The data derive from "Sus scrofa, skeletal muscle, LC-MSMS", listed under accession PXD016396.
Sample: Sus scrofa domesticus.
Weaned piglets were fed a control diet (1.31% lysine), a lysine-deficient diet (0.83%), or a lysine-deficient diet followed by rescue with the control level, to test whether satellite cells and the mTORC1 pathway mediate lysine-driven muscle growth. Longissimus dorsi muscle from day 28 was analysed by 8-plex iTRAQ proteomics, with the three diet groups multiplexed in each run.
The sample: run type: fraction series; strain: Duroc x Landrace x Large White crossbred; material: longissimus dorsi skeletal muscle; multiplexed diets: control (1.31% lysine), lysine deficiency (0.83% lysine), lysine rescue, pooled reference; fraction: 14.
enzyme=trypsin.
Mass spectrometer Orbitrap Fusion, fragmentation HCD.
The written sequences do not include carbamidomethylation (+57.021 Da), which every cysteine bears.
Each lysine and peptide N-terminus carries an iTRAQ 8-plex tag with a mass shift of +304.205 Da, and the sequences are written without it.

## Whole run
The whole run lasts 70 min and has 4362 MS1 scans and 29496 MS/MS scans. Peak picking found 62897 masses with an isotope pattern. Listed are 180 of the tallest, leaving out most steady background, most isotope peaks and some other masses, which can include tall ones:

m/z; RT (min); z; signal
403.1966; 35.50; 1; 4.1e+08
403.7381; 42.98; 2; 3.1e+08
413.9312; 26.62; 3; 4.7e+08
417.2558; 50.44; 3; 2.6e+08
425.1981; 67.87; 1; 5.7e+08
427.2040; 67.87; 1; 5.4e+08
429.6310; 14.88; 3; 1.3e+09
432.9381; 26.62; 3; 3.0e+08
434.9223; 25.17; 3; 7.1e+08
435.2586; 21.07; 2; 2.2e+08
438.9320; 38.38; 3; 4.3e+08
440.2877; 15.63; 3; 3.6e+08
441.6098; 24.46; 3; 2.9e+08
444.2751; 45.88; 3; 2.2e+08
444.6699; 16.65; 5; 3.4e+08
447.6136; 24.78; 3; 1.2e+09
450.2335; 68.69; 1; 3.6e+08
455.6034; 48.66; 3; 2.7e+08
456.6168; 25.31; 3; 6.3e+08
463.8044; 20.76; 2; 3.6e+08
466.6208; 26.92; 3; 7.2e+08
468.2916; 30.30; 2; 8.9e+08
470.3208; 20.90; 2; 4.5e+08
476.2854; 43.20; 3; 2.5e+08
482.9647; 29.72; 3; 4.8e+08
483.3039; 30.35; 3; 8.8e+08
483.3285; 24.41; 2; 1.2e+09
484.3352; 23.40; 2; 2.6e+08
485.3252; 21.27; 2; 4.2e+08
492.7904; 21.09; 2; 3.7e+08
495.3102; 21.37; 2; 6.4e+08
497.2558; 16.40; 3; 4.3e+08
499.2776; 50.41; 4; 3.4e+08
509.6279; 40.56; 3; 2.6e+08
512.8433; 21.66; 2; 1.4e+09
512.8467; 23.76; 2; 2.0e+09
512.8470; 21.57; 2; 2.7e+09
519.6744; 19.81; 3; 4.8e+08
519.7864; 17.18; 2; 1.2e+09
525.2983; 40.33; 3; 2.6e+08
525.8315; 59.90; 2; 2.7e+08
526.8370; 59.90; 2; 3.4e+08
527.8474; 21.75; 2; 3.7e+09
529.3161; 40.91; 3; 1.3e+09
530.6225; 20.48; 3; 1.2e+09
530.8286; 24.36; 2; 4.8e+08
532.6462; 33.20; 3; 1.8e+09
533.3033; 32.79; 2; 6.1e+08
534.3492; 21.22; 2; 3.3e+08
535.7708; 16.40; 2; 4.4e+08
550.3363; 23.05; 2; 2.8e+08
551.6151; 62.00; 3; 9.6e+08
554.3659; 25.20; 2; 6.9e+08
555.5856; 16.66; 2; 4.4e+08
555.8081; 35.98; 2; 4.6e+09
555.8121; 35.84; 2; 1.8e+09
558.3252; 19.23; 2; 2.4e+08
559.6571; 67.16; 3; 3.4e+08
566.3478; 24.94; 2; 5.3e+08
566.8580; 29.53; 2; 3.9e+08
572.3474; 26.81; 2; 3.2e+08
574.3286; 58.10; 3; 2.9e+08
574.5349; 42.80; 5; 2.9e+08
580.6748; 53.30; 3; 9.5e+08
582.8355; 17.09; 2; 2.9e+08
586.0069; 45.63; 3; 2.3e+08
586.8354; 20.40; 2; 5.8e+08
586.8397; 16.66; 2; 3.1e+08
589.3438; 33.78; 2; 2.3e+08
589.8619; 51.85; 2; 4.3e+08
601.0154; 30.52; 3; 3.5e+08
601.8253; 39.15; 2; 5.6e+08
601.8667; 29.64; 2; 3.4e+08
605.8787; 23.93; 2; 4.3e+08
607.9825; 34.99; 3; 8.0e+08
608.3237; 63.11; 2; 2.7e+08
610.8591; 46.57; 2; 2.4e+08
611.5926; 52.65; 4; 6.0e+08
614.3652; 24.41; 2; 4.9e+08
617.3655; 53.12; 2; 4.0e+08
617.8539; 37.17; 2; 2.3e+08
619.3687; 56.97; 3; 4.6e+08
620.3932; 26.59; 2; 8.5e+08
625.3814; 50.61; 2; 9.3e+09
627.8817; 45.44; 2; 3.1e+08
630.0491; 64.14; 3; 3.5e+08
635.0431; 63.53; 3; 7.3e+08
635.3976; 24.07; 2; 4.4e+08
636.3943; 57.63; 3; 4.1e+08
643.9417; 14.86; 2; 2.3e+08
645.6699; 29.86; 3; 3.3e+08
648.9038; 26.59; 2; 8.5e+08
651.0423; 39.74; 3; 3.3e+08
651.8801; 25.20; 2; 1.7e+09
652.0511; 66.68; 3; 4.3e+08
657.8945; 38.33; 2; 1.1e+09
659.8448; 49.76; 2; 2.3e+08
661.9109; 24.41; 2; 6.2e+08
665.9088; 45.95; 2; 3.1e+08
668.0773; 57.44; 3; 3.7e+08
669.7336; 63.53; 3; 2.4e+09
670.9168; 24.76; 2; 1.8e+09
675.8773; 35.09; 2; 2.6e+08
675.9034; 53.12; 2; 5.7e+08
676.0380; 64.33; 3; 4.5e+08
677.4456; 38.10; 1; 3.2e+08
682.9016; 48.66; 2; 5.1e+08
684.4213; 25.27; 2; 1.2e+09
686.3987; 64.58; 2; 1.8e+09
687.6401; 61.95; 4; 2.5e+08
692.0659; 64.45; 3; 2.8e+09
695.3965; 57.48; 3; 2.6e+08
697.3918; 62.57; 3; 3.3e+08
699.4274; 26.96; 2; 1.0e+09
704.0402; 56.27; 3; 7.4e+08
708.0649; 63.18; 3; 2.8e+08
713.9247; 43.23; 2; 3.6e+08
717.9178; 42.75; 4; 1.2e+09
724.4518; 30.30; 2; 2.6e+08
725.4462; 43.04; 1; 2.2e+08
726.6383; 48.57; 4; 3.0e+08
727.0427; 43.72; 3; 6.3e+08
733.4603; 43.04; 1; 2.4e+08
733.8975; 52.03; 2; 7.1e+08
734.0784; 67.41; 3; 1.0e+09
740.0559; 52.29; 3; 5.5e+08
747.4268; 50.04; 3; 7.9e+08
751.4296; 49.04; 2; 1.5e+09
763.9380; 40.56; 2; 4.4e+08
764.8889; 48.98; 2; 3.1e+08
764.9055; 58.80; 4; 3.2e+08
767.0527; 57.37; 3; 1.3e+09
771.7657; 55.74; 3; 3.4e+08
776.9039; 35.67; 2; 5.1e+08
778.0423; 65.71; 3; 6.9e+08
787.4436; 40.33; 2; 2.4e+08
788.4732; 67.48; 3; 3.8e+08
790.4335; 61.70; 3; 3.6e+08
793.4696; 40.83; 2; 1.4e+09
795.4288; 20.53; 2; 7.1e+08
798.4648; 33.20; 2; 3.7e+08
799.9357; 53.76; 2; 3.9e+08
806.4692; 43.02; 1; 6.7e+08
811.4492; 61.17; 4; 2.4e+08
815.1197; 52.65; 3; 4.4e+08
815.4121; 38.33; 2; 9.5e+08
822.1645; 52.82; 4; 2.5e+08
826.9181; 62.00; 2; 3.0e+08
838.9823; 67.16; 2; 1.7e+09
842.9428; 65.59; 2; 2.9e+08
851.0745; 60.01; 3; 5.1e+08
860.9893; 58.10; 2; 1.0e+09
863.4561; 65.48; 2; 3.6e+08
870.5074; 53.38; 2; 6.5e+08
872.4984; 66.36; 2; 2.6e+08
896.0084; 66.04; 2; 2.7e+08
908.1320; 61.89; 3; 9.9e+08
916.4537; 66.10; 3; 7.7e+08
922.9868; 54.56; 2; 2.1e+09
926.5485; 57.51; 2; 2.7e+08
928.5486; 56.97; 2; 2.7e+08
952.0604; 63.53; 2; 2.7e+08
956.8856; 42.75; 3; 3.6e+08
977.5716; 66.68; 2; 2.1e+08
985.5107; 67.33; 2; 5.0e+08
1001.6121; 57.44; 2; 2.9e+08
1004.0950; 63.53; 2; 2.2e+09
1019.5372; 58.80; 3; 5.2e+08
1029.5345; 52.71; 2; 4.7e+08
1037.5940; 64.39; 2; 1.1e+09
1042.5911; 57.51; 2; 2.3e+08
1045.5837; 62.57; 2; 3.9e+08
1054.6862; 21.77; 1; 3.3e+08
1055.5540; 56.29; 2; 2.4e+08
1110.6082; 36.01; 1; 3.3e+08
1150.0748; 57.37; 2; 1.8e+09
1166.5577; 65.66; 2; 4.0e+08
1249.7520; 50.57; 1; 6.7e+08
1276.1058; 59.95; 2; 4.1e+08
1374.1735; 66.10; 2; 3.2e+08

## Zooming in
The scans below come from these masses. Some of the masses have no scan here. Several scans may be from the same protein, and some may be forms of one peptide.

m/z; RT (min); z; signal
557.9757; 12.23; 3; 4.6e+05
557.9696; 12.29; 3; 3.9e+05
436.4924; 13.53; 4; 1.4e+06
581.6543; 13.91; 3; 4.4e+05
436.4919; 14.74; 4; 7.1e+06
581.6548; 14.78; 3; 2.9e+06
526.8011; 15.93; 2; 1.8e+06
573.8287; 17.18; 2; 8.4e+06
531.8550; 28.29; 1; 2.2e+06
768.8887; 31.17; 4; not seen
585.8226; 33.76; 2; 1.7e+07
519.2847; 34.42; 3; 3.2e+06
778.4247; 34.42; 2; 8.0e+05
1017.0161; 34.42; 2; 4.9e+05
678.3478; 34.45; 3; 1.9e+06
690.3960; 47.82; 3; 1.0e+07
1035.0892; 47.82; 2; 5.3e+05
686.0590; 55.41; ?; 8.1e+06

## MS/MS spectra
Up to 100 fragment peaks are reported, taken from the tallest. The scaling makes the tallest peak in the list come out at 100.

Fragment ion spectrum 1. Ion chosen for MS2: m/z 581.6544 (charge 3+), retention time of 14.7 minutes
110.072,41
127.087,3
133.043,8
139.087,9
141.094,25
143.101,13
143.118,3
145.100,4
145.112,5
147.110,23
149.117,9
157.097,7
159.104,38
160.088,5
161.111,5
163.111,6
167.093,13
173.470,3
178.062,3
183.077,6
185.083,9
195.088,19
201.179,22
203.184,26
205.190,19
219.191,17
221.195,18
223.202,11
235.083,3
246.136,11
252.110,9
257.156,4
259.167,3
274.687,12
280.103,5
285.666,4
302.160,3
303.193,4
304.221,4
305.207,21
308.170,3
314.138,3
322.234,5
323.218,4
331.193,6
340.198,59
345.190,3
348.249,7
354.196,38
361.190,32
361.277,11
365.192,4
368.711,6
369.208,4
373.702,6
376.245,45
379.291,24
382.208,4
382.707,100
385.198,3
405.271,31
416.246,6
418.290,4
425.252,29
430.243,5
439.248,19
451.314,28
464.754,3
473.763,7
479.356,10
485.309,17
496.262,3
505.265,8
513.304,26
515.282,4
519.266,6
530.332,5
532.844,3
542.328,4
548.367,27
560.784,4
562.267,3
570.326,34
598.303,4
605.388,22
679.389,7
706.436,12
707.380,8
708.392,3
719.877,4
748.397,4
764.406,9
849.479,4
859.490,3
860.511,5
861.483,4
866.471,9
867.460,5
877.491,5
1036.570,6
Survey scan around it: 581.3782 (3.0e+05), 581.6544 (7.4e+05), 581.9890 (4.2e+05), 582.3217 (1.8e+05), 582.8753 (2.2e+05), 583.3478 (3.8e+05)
Peak assignments: [(110.07, "H immonium"), (133.04, "C(cam) immonium"), (167.09, "internal HG-CO"), (195.09, "internal HG"), (252.11, "internal GHG"), (257.16, "b2++"), (274.69, "y2++"), (285.67, "b3++"), (308.17, "internal HGI"), (345.19, "b4-H2O++"), (348.25, "a1"), (354.20, "b4++"), (365.19, "internal GHGI"), (373.70, "b5-H2O++"), (376.25, "b1"), (382.71, "b5++"), (430.24, "b6-H2O++"), (439.25, "b6++"), (451.31, "y1"), (485.31, "a2"), (513.30, "b2"), (519.27, "b7++"), (542.33, "a3"), (548.37, "y2"), (560.78, "b8-H2O++"), (570.33, "b3"), (598.30, "b9++"), (605.39, "y3"), (679.39, "a4"), (706.44, "y4"), (707.38, "b4"), (764.41, "b5"), (866.47, "y5"), (877.49, "b6"), (1036.57, "y7")]
Proposed peptides:
1. AHGHGICTGPK, 75%
2. AHGHGLCTGPK, 25%
From: Junctophilin (JPH1, A0A8D1FWG6)

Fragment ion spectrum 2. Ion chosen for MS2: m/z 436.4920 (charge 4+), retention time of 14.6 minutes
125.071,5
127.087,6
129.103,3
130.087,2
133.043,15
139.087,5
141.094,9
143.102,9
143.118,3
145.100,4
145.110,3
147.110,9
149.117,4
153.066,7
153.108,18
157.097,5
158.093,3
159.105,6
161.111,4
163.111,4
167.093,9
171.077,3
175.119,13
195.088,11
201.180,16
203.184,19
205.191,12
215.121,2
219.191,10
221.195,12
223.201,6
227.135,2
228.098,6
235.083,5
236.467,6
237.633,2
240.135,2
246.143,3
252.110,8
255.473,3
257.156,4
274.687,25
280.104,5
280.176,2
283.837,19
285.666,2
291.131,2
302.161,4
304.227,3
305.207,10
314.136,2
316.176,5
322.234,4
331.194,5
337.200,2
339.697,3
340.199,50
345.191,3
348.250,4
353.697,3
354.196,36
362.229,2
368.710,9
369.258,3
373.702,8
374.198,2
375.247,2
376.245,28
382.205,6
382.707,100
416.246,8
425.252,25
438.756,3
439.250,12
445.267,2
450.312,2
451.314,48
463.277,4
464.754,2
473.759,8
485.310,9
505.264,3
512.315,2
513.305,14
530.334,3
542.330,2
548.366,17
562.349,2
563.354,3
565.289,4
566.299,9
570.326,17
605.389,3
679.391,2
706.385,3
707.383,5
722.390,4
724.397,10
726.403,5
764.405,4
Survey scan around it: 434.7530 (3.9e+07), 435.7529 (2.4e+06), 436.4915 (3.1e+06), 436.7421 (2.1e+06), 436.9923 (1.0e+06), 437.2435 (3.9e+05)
Peak assignments: [(133.04, "C(cam) immonium"), (167.09, "internal HG-CO"), (195.09, "internal HG"), (236.47, "b4+++"), (252.11, "internal GHG"), (255.47, "b5+++"), (257.16, "b2++"), (274.69, "y2++"), (285.67, "b3++"), (305.21, "tag ion"), (345.19, "b4-H2O++"), (348.25, "a1"), (354.20, "b4++"), (373.70, "b5-H2O++"), (376.25, "b1"), (382.71, "b5++"), (439.25, "b6++"), (451.31, "y1"), (485.31, "a2"), (513.31, "b2"), (542.33, "a3"), (548.37, "y2"), (570.33, "b3"), (605.39, "y3"), (679.39, "a4"), (707.38, "b4"), (764.41, "b5")]
Proposed peptides:
1. AHGHGICTGPK, 75%
2. AHGHGLCTGPK, 25%
From: Junctophilin (JPH1, A0A8D1FWG6)

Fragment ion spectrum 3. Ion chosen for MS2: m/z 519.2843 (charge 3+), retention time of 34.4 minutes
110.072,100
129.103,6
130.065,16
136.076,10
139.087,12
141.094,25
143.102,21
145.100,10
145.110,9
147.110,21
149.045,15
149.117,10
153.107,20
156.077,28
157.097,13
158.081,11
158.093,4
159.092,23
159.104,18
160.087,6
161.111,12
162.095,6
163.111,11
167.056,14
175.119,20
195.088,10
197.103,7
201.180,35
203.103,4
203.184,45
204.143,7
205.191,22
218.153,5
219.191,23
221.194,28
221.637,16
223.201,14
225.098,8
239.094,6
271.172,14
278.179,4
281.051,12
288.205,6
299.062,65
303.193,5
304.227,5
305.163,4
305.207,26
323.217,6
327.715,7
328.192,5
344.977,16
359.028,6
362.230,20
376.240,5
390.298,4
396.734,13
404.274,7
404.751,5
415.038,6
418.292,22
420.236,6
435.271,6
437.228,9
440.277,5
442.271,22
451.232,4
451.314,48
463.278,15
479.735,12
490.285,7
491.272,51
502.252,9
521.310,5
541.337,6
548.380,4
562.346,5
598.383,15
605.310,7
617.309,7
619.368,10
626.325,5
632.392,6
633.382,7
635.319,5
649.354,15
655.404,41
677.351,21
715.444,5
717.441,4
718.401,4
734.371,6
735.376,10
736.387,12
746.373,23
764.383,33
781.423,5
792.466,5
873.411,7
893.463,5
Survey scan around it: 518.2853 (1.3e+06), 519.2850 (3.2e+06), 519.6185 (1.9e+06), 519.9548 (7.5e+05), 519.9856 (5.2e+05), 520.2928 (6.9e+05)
Peak assignments: [(110.07, "H immonium"), (159.09, "W immonium"), (362.23, "b1"), (396.73, "y4++"), (451.31, "y1"), (463.28, "a2"), (479.74, "b6++"), (491.27, "b2"), (598.38, "y2"), (649.35, "a3"), (655.40, "y3"), (677.35, "b3"), (736.39, "a4"), (746.37, "b4-H2O"), (764.38, "b4"), (792.47, "y4")]
Proposed peptides:
1. GEWSHGFK, 99%
From: Junctophilin (JPH1, A0A8D1FWG6)

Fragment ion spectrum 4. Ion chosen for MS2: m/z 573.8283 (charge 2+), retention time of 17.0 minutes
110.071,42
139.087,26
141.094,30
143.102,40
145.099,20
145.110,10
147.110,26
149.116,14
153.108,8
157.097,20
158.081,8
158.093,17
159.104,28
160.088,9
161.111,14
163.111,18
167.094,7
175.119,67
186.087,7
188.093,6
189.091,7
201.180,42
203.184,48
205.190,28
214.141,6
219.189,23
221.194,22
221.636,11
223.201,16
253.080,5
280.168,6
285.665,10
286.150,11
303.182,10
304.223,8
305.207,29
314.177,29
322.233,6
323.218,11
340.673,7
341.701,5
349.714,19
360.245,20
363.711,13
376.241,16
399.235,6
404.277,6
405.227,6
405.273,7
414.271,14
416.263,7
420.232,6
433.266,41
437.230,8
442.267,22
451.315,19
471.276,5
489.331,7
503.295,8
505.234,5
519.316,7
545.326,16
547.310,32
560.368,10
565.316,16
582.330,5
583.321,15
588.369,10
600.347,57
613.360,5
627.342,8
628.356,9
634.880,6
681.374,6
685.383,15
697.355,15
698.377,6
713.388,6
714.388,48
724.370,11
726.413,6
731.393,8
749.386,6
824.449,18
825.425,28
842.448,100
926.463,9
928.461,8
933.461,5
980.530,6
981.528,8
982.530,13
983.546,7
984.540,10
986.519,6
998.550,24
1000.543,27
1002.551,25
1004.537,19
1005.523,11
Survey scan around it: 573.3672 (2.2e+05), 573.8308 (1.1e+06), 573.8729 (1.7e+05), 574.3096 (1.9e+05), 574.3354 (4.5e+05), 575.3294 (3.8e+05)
Peak assignments: [(158.09, "y1-NH3"), (175.12, "y1"), (286.15, "y3-NH3"), (303.18, "y3"), (399.24, "y4-NH3"), (405.27, "a1"), (416.26, "y4"), (433.27, "b1"), (503.30, "y5"), (519.32, "a2"), (547.31, "b2"), (565.32, "precursor-NH3++"), (582.33, "y6-H2O"), (583.32, "y6-NH3"), (600.35, "y6"), (627.34, "b3-NH3"), (697.36, "y7-NH3"), (713.39, "b4-H2O"), (714.39, "y7"), (731.39, "b4")]
Proposed peptides:
1. QNPSLGAR, 90%
From: Junctophilin (JPH1, A0A8D1FWG6)

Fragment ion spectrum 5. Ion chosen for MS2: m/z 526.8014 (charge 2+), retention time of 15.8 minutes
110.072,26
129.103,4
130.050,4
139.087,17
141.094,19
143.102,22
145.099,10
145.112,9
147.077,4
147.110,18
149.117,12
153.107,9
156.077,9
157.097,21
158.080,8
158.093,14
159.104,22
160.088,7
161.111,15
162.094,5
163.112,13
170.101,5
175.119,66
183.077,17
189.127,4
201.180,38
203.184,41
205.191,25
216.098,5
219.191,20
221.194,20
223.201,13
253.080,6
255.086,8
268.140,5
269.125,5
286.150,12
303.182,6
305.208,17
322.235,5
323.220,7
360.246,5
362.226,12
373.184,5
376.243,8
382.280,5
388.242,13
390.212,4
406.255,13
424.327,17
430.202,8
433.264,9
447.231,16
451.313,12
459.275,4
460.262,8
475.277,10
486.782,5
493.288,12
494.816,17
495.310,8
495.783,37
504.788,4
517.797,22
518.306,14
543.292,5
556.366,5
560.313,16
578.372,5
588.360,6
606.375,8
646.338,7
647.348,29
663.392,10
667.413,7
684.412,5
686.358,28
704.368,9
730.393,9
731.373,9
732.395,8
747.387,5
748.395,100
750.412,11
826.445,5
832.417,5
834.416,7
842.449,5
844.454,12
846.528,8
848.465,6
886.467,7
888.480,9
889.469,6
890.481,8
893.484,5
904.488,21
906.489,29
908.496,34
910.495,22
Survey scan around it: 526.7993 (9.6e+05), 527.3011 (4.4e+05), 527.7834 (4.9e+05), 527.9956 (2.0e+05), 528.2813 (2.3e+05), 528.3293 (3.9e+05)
Peak assignments: [(158.09, "y1-NH3"), (175.12, "y1"), (286.15, "y2-NH3"), (303.18, "y2"), (373.18, "y3-NH3"), (390.21, "y3"), (406.26, "b1"), (430.20, "y4-NH3"), (447.23, "y4"), (475.28, "b2-H2O"), (493.29, "b2"), (517.80, "precursor-H2O++"), (543.29, "y5-NH3"), (560.31, "y5"), (578.37, "a3"), (588.36, "b3-H2O"), (606.38, "b3"), (647.35, "y6"), (663.39, "b4")]
Proposed peptides:
1. TSLGSQR, 98%
From: a variant or close relative of Junctophilin (JPH1, A0A8D1FWG6)

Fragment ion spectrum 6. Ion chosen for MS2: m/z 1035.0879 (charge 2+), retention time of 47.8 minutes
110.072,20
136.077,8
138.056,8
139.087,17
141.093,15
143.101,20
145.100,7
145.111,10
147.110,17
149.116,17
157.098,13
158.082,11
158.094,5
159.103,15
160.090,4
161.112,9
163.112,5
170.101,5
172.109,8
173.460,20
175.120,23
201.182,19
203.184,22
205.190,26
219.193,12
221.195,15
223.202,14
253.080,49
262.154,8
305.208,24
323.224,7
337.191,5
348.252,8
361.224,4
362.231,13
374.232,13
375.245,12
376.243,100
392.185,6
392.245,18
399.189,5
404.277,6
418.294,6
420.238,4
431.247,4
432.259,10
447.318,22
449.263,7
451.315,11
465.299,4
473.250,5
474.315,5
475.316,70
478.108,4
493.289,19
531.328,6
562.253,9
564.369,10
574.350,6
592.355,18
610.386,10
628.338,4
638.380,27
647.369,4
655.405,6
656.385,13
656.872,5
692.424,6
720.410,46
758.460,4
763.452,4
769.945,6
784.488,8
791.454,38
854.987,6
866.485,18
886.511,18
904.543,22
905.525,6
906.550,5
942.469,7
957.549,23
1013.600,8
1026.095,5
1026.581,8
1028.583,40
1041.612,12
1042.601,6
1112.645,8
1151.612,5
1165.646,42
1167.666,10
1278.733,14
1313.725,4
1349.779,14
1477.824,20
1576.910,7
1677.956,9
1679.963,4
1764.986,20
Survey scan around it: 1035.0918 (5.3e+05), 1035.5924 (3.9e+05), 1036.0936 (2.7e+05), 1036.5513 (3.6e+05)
Peak assignments: [(110.07, "H immonium"), (158.09, "y1-NH3"), (175.12, "y1"), (262.15, "y2"), (361.22, "y3"), (392.25, "b1"), (432.26, "y4"), (465.30, "a2"), (493.29, "b2"), (531.33, "y5"), (564.37, "a3"), (574.35, "b3-H2O"), (592.36, "b3"), (647.37, "b11-H2O++"), (692.42, "a4"), (720.41, "b4"), (758.46, "y7"), (769.95, "b13++"), (791.45, "b5"), (854.99, "b15++"), (886.51, "y9"), (904.54, "b6"), (957.55, "y10"), (1026.10, "precursor-H2O++"), (1026.58, "precursor-NH3++"), (1028.58, "y11"), (1041.61, "b7"), (1112.65, "b8"), (1165.65, "y12"), (1278.73, "y13"), (1349.78, "y14"), (1477.82, "y15"), (1576.91, "y16"), (1677.96, "y17")]
Proposed peptides:
1. STVQALHAAGAQVVAVSR, 99%
From: L-xylulose reductase (A0A8D1S7P3)

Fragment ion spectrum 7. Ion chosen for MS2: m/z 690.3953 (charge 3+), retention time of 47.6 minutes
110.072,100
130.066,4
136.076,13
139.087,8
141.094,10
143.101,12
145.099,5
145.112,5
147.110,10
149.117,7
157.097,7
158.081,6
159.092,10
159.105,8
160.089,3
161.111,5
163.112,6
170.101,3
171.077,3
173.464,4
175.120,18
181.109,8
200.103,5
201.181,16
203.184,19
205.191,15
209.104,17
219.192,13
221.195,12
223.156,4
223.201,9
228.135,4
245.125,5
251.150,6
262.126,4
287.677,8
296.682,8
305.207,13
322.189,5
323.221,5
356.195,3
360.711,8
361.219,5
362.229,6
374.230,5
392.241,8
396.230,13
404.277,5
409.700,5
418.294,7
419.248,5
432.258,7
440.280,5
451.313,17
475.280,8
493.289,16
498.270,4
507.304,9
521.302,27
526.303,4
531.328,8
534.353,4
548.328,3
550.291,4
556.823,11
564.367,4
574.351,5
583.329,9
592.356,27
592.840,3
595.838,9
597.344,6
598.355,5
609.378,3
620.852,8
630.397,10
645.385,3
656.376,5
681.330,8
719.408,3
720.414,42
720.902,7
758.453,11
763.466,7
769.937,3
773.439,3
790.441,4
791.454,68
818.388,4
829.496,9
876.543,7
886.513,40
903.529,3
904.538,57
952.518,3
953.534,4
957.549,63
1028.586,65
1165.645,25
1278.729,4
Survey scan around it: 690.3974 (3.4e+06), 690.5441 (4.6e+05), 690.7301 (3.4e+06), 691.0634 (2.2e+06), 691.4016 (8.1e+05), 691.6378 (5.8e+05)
The same neutral mass as scan 6, in a different charge state and at about the same time. Recurring here: that scan's y4, y5, y7, y9, y10, y11, y12 and y13.
Peak assignments: [(110.07, "H immonium"), (175.12, "y1"), (181.11, "internal HA-CO"), (200.10, "internal QA"), (209.10, "internal HA"), (223.16, "internal LH-CO"), (228.14, "internal VQ"), (245.13, "y2-NH3"), (251.15, "internal LH"), (322.19, "internal ALH"), (356.20, "internal GAQV"), (361.22, "y3"), (392.24, "b1"), (432.26, "y4"), (475.28, "b2-H2O"), (493.29, "b2"), (521.30, "b7++"), (526.30, "y16+++"), (531.33, "y5"), (556.82, "b8++"), (564.37, "a3"), (574.35, "b3-H2O"), (583.33, "y12++"), (592.36, "b3"), (620.85, "b10++"), (630.40, "y6"), (656.38, "b11++"), (720.41, "b4"), (758.45, "y7"), (763.47, "a5"), (769.94, "b13++"), (773.44, "b5-H2O"), (791.45, "b5"), (829.50, "y8"), (876.54, "a6"), (886.51, "y9"), (904.54, "b6"), (957.55, "y10"), (1028.59, "y11"), (1165.65, "y12"), (1278.73, "y13")]
Proposed peptides:
1. STVQALHAAGAQVVAVSR, 99%
From: L-xylulose reductase (A0A8D1S7P3)

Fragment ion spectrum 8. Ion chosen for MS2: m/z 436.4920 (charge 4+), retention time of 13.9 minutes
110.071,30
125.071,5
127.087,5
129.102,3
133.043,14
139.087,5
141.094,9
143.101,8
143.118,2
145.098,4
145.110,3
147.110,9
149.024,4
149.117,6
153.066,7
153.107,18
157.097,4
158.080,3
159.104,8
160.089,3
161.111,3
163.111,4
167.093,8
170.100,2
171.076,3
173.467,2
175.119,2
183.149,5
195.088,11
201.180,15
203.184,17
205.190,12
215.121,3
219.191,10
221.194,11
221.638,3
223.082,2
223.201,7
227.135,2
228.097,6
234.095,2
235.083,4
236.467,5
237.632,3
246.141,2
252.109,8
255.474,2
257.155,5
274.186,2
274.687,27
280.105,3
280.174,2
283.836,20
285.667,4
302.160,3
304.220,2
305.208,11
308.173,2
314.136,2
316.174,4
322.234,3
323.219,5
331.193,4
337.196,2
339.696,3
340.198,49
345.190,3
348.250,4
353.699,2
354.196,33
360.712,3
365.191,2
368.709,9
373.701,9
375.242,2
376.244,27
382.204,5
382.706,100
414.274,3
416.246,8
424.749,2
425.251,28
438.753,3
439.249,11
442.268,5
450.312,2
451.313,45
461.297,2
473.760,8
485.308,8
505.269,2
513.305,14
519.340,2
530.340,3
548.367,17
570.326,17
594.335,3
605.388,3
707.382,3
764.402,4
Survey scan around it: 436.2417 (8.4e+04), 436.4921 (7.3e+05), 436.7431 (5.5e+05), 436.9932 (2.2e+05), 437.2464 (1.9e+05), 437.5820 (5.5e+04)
Peak assignments: [(110.07, "H immonium"), (133.04, "C(cam) immonium"), (167.09, "internal HG-CO"), (195.09, "internal HG"), (236.47, "b4+++"), (252.11, "internal GHG"), (255.47, "b5+++"), (257.16, "b2++"), (274.69, "y2++"), (285.67, "b3++"), (305.21, "tag ion"), (345.19, "b4-H2O++"), (348.25, "a1"), (354.20, "b4++"), (365.19, "internal GHGI"), (373.70, "b5-H2O++"), (376.24, "b1"), (382.71, "b5++"), (439.25, "b6++"), (451.31, "y1"), (485.31, "a2"), (513.31, "b2"), (548.37, "y2"), (570.33, "b3"), (605.39, "y3"), (707.38, "b4"), (764.40, "b5")]
Proposed peptides:
1. AHGHGICTGPK, 75%
2. AHGHGLCTGPK, 25%
From: Junctophilin (JPH1, A0A8D1FWG6)

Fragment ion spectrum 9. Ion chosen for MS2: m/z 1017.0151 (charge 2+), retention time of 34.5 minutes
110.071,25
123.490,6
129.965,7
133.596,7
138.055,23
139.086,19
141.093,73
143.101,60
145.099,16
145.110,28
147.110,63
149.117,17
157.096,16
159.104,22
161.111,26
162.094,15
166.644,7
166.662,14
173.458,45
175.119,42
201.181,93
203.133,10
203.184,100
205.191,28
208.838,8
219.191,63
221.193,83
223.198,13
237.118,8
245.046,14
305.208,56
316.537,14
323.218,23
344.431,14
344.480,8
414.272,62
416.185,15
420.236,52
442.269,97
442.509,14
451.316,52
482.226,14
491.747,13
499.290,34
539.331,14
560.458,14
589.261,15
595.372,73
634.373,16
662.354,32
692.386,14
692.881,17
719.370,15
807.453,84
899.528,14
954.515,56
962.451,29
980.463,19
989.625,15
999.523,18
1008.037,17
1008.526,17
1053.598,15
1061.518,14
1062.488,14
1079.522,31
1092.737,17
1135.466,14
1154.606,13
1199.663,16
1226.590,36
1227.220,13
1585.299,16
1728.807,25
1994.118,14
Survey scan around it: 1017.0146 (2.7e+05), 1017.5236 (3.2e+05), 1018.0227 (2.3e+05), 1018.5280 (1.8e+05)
Peak assignments: [(110.07, "H immonium"), (414.27, "a1"), (442.27, "b1"), (451.32, "y1"), (499.29, "b2"), (595.37, "y3"), (662.35, "b3"), (692.39, "y4-H2O"), (719.37, "b4"), (807.45, "y5"), (954.52, "y6"), (962.45, "b6-H2O"), (980.46, "b6"), (1053.60, "y7"), (1061.52, "b7-H2O"), (1079.52, "b7"), (1226.59, "b8")]
Proposed peptides:
1. HGYGCTVFPDGSK, 99%
From: Junctophilin (JPH1, A0A8D1FWG6)

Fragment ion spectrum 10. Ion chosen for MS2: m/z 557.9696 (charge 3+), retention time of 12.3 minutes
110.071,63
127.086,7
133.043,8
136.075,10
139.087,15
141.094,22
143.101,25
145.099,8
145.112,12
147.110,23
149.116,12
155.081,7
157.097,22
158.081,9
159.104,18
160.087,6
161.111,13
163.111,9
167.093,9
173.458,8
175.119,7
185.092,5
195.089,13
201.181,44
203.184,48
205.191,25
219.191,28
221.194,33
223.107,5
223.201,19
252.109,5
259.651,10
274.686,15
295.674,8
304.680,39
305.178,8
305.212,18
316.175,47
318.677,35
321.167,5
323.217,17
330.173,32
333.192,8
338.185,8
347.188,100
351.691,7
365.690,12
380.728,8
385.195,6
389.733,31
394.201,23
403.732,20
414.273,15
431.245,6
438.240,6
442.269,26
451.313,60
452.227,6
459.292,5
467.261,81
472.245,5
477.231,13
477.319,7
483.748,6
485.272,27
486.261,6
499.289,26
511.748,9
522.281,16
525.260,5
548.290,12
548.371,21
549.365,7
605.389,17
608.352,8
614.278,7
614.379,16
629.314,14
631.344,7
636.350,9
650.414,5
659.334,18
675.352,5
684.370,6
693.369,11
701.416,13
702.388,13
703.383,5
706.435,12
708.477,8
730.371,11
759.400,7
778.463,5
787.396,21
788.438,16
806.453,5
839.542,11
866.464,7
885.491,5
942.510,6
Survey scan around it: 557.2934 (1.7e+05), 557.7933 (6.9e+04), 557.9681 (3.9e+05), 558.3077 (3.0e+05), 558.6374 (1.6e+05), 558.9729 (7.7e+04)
Peak assignments: [(110.07, "H immonium"), (133.04, "C(cam) immonium"), (252.11, "internal GHG"), (274.69, "y2++"), (305.21, "tag ion"), (318.68, "b3++"), (338.19, "b4-H2O++"), (347.19, "b4++"), (403.73, "b5++"), (414.27, "a1"), (442.27, "b1"), (451.31, "y1"), (483.75, "b6++"), (499.29, "b2"), (525.26, "b7-H2O++"), (548.37, "y2"), (605.39, "y3"), (608.35, "a3"), (636.35, "b3"), (675.35, "b4-H2O"), (693.37, "b4"), (706.44, "y4"), (778.46, "a5"), (788.44, "b5-H2O"), (806.45, "b5"), (866.46, "y5")]
Proposed peptides:
1. HGHGICTGPK, 90%
From: Junctophilin (JPH1, A0A8D1FWG6)

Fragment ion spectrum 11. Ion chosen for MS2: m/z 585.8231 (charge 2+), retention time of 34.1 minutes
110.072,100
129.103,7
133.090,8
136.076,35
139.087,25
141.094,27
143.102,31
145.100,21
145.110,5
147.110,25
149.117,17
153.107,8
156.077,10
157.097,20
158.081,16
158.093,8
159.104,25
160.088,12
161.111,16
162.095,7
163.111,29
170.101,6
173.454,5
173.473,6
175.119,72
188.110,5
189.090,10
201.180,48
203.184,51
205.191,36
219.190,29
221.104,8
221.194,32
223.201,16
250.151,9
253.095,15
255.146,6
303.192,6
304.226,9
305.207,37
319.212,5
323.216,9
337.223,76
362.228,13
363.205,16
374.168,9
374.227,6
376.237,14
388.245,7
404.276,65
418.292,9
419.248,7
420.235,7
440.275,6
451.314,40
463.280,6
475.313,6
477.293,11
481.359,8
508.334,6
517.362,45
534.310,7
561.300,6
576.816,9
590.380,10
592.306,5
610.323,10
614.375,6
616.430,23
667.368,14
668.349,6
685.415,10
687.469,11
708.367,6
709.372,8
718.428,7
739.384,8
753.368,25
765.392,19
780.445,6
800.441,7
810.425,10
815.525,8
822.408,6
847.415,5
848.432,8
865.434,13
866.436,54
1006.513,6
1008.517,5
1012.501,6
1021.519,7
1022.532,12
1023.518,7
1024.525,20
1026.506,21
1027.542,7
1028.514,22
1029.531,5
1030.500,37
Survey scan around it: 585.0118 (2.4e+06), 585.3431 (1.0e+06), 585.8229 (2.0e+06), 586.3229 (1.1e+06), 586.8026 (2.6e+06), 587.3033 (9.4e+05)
Peak assignments: [(158.09, "y1-NH3"), (175.12, "y1"), (374.17, "y3-NH3"), (463.28, "b2"), (561.30, "y5"), (576.82, "precursor-H2O++"), (667.37, "b4"), (708.37, "y6"), (765.39, "y7"), (780.45, "b5")]
Proposed peptides:
1. TGFGISER, 90%
From: Junctophilin (JPH1, A0A8D1FWG6)
Probably mixed in: VLVAQHDAYK, 3+, precursor 584.68. Ions: b2 517.36, b3 616.43, y3 685.42, b4 687.47, y4 800.44, b5 815.53

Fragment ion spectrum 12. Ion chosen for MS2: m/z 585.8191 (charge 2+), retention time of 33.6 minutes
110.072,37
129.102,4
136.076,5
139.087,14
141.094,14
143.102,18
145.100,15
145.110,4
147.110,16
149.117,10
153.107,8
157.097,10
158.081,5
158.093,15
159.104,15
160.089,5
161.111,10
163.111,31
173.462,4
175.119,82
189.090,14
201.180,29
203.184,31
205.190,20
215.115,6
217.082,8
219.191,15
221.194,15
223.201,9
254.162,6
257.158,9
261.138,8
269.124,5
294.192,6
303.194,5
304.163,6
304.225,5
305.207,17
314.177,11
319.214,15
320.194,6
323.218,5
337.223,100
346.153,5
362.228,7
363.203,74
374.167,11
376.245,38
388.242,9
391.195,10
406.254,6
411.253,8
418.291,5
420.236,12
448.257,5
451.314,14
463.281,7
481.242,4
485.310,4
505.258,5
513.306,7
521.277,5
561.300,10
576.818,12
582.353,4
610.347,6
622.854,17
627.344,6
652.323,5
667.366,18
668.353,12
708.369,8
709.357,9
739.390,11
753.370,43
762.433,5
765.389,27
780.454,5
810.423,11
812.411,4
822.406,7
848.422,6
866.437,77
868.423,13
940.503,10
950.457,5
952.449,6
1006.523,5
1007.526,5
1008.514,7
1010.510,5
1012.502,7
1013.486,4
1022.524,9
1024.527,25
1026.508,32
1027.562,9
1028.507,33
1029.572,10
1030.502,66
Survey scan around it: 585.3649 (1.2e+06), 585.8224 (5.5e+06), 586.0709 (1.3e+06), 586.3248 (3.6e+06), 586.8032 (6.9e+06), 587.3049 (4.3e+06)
Same precursor as scan 11 and at about the same time. The peaks in common include scan 11's b2, b4, b5, y1, y5, y6 and y7.
Peak assignments: [(158.09, "y1-NH3"), (175.12, "y1"), (304.16, "y2"), (374.17, "y3-NH3"), (391.20, "y3"), (406.25, "b1"), (463.28, "b2"), (561.30, "y5"), (576.82, "precursor-H2O++"), (582.35, "a3"), (610.35, "b3"), (667.37, "b4"), (708.37, "y6"), (762.43, "b5-H2O"), (765.39, "y7"), (780.45, "b5")]
Proposed peptides:
1. TGFGISER, 99%
From: Junctophilin (JPH1, A0A8D1FWG6)

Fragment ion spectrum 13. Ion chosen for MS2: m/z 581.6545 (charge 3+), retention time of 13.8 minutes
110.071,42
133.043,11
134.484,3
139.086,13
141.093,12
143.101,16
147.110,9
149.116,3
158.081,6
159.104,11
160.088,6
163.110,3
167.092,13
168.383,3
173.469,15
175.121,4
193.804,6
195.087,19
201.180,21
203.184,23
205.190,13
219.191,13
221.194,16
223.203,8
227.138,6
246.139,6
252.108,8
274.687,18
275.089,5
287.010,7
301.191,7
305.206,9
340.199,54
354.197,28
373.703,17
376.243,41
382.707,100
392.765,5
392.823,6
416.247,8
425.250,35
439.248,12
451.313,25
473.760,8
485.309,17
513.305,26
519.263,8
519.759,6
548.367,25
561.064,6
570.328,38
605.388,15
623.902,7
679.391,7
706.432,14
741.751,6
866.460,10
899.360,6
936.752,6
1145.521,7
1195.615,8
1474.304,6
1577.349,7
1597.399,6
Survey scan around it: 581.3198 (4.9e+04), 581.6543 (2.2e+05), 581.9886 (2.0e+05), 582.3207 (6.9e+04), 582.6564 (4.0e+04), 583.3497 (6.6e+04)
Relative to scan 10, the neutral mass is about 71.05 Da heavier. The peaks in common include that scan's y1, y2, y2++, y3, y4 and y5. Shifted by that mass, divided by the ion's charge: scan 10's b3++ to 354.20 (b4++ here), b4++ to 382.71 (b5++ here), b5++ to 439.25 (b6++ here), b6++ to 519.26 (b7++ here).
Peak assignments: [(110.07, "H immonium"), (133.04, "C(cam) immonium"), (167.09, "internal HG-CO"), (195.09, "internal HG"), (252.11, "internal GHG"), (274.69, "y2++"), (354.20, "b4++"), (373.70, "b5-H2O++"), (376.24, "b1"), (382.71, "b5++"), (439.25, "b6++"), (451.31, "y1"), (485.31, "a2"), (513.31, "b2"), (519.26, "b7++"), (548.37, "y2"), (570.33, "b3"), (605.39, "y3"), (706.43, "y4"), (866.46, "y5")]
Proposed peptides:
1. AHGHGICTGPK, 75%
2. AHGHGLCTGPK, 25%
From: Junctophilin (JPH1, A0A8D1FWG6)

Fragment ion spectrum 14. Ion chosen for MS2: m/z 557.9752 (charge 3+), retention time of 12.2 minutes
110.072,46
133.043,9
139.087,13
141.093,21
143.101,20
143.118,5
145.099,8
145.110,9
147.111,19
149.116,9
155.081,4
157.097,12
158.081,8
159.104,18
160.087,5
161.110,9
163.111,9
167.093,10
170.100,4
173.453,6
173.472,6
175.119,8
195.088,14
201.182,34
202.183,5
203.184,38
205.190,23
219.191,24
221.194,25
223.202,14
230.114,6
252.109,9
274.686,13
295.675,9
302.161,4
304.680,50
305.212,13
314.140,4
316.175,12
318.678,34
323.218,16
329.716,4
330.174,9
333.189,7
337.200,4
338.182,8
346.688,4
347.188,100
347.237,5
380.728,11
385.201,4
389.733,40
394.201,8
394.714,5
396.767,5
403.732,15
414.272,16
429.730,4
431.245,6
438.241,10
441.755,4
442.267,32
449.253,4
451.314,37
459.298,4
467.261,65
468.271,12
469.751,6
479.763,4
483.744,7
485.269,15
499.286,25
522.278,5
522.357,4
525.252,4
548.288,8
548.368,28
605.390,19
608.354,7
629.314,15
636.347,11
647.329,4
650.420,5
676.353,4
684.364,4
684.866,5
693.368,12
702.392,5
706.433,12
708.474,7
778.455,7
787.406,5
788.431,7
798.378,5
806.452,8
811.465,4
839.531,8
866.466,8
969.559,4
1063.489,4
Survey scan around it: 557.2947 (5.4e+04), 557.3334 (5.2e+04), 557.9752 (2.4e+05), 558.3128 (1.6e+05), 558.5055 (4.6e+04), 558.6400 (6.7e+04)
Same precursor as scan 10 and at about the same time. The peaks in common include scan 10's b5++, b6++, y1, y2, y2++, y3, y4 and y5.
Peak assignments: [(110.07, "H immonium"), (133.04, "C(cam) immonium"), (252.11, "internal GHG"), (274.69, "y2++"), (305.21, "tag ion"), (318.68, "b3++"), (338.18, "b4-H2O++"), (347.19, "b4++"), (403.73, "b5++"), (414.27, "a1"), (442.27, "b1"), (451.31, "y1"), (483.74, "b6++"), (499.29, "b2"), (548.37, "y2"), (605.39, "y3"), (608.35, "a3"), (636.35, "b3"), (693.37, "b4"), (706.43, "y4"), (778.46, "a5"), (806.45, "b5"), (866.47, "y5")]
Proposed peptides:
1. HGHGICTGPK, 98%
From: Junctophilin (JPH1, A0A8D1FWG6)

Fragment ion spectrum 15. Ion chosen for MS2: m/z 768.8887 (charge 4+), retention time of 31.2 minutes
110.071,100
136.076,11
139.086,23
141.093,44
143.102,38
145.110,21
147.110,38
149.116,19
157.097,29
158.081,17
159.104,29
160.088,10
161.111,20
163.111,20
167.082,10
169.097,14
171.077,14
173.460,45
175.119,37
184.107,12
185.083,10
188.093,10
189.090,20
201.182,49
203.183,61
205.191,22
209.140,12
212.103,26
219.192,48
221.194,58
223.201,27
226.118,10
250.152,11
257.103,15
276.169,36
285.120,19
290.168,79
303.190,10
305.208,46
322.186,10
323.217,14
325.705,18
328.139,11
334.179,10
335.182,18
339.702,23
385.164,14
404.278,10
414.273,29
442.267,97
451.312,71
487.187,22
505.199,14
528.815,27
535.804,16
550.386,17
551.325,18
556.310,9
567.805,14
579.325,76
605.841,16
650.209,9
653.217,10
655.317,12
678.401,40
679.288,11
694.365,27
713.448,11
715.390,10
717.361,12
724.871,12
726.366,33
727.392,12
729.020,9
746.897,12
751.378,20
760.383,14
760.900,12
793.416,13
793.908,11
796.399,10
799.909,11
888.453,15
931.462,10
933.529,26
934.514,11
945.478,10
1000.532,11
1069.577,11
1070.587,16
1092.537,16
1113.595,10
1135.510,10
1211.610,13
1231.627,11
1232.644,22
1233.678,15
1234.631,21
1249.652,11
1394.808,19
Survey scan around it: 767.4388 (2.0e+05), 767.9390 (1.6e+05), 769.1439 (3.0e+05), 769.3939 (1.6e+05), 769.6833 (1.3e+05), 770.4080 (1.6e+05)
Peak assignments: [(110.07, "H immonium"), (136.08, "Y immonium"), (290.17, "b2++"), (339.70, "b3++"), (414.27, "a1"), (442.27, "b1"), (451.31, "y1"), (535.80, "y6++"), (550.39, "y2"), (551.33, "a2"), (579.33, "b2"), (678.40, "b3"), (713.45, "y3"), (724.87, "y9++"), (793.42, "y10++"), (933.53, "y5"), (1070.59, "y6"), (1092.54, "y16++"), (1233.68, "y7")]
Proposed peptides:
1. HHVPNPSN(deam)GELHSQYHGYYVK, 80%
2. HHVPN(deam)PSNGELHSQYHGYYVK, 5%
From: Junctophilin (JPH1, A0A8D1FWG6)

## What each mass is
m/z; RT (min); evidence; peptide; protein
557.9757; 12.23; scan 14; HGHGICTGPK; JPH1
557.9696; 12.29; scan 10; HGHGICTGPK; JPH1
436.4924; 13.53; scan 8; AHGHGICTGPK (I or L uncertain); JPH1
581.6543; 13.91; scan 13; AHGHGICTGPK (I or L uncertain); JPH1
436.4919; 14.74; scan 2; AHGHGICTGPK (I or L uncertain); JPH1
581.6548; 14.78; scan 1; AHGHGICTGPK (I or L uncertain); JPH1
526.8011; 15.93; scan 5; TSLGSQR; a variant or close relative of JPH1
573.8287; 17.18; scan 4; QNPSLGAR; JPH1
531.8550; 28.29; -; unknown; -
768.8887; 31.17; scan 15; HHVPNPSN(deam)GELHSQYHGYYVK (uncertain); JPH1
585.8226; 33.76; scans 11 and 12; TGFGISER; JPH1
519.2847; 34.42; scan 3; GEWSHGFK; JPH1
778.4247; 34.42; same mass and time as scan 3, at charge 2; GEWSHGFK; JPH1
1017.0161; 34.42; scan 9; HGYGCTVFPDGSK; JPH1
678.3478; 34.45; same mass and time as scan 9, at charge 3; HGYGCTVFPDGSK; JPH1
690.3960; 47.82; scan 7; STVQALHAAGAQVVAVSR; L-xylulose reductase (A0A8D1S7P3)
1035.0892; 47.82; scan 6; STVQALHAAGAQVVAVSR; L-xylulose reductase (A0A8D1S7P3)
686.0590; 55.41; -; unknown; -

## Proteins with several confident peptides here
- Scans 1, 2, 3, 4, 5, 8, 9, 10, 11, 12, 13, 14 and 15: 8 peptides of Junctophilin (JPH1, A0A8D1FWG6) or of its close relatives.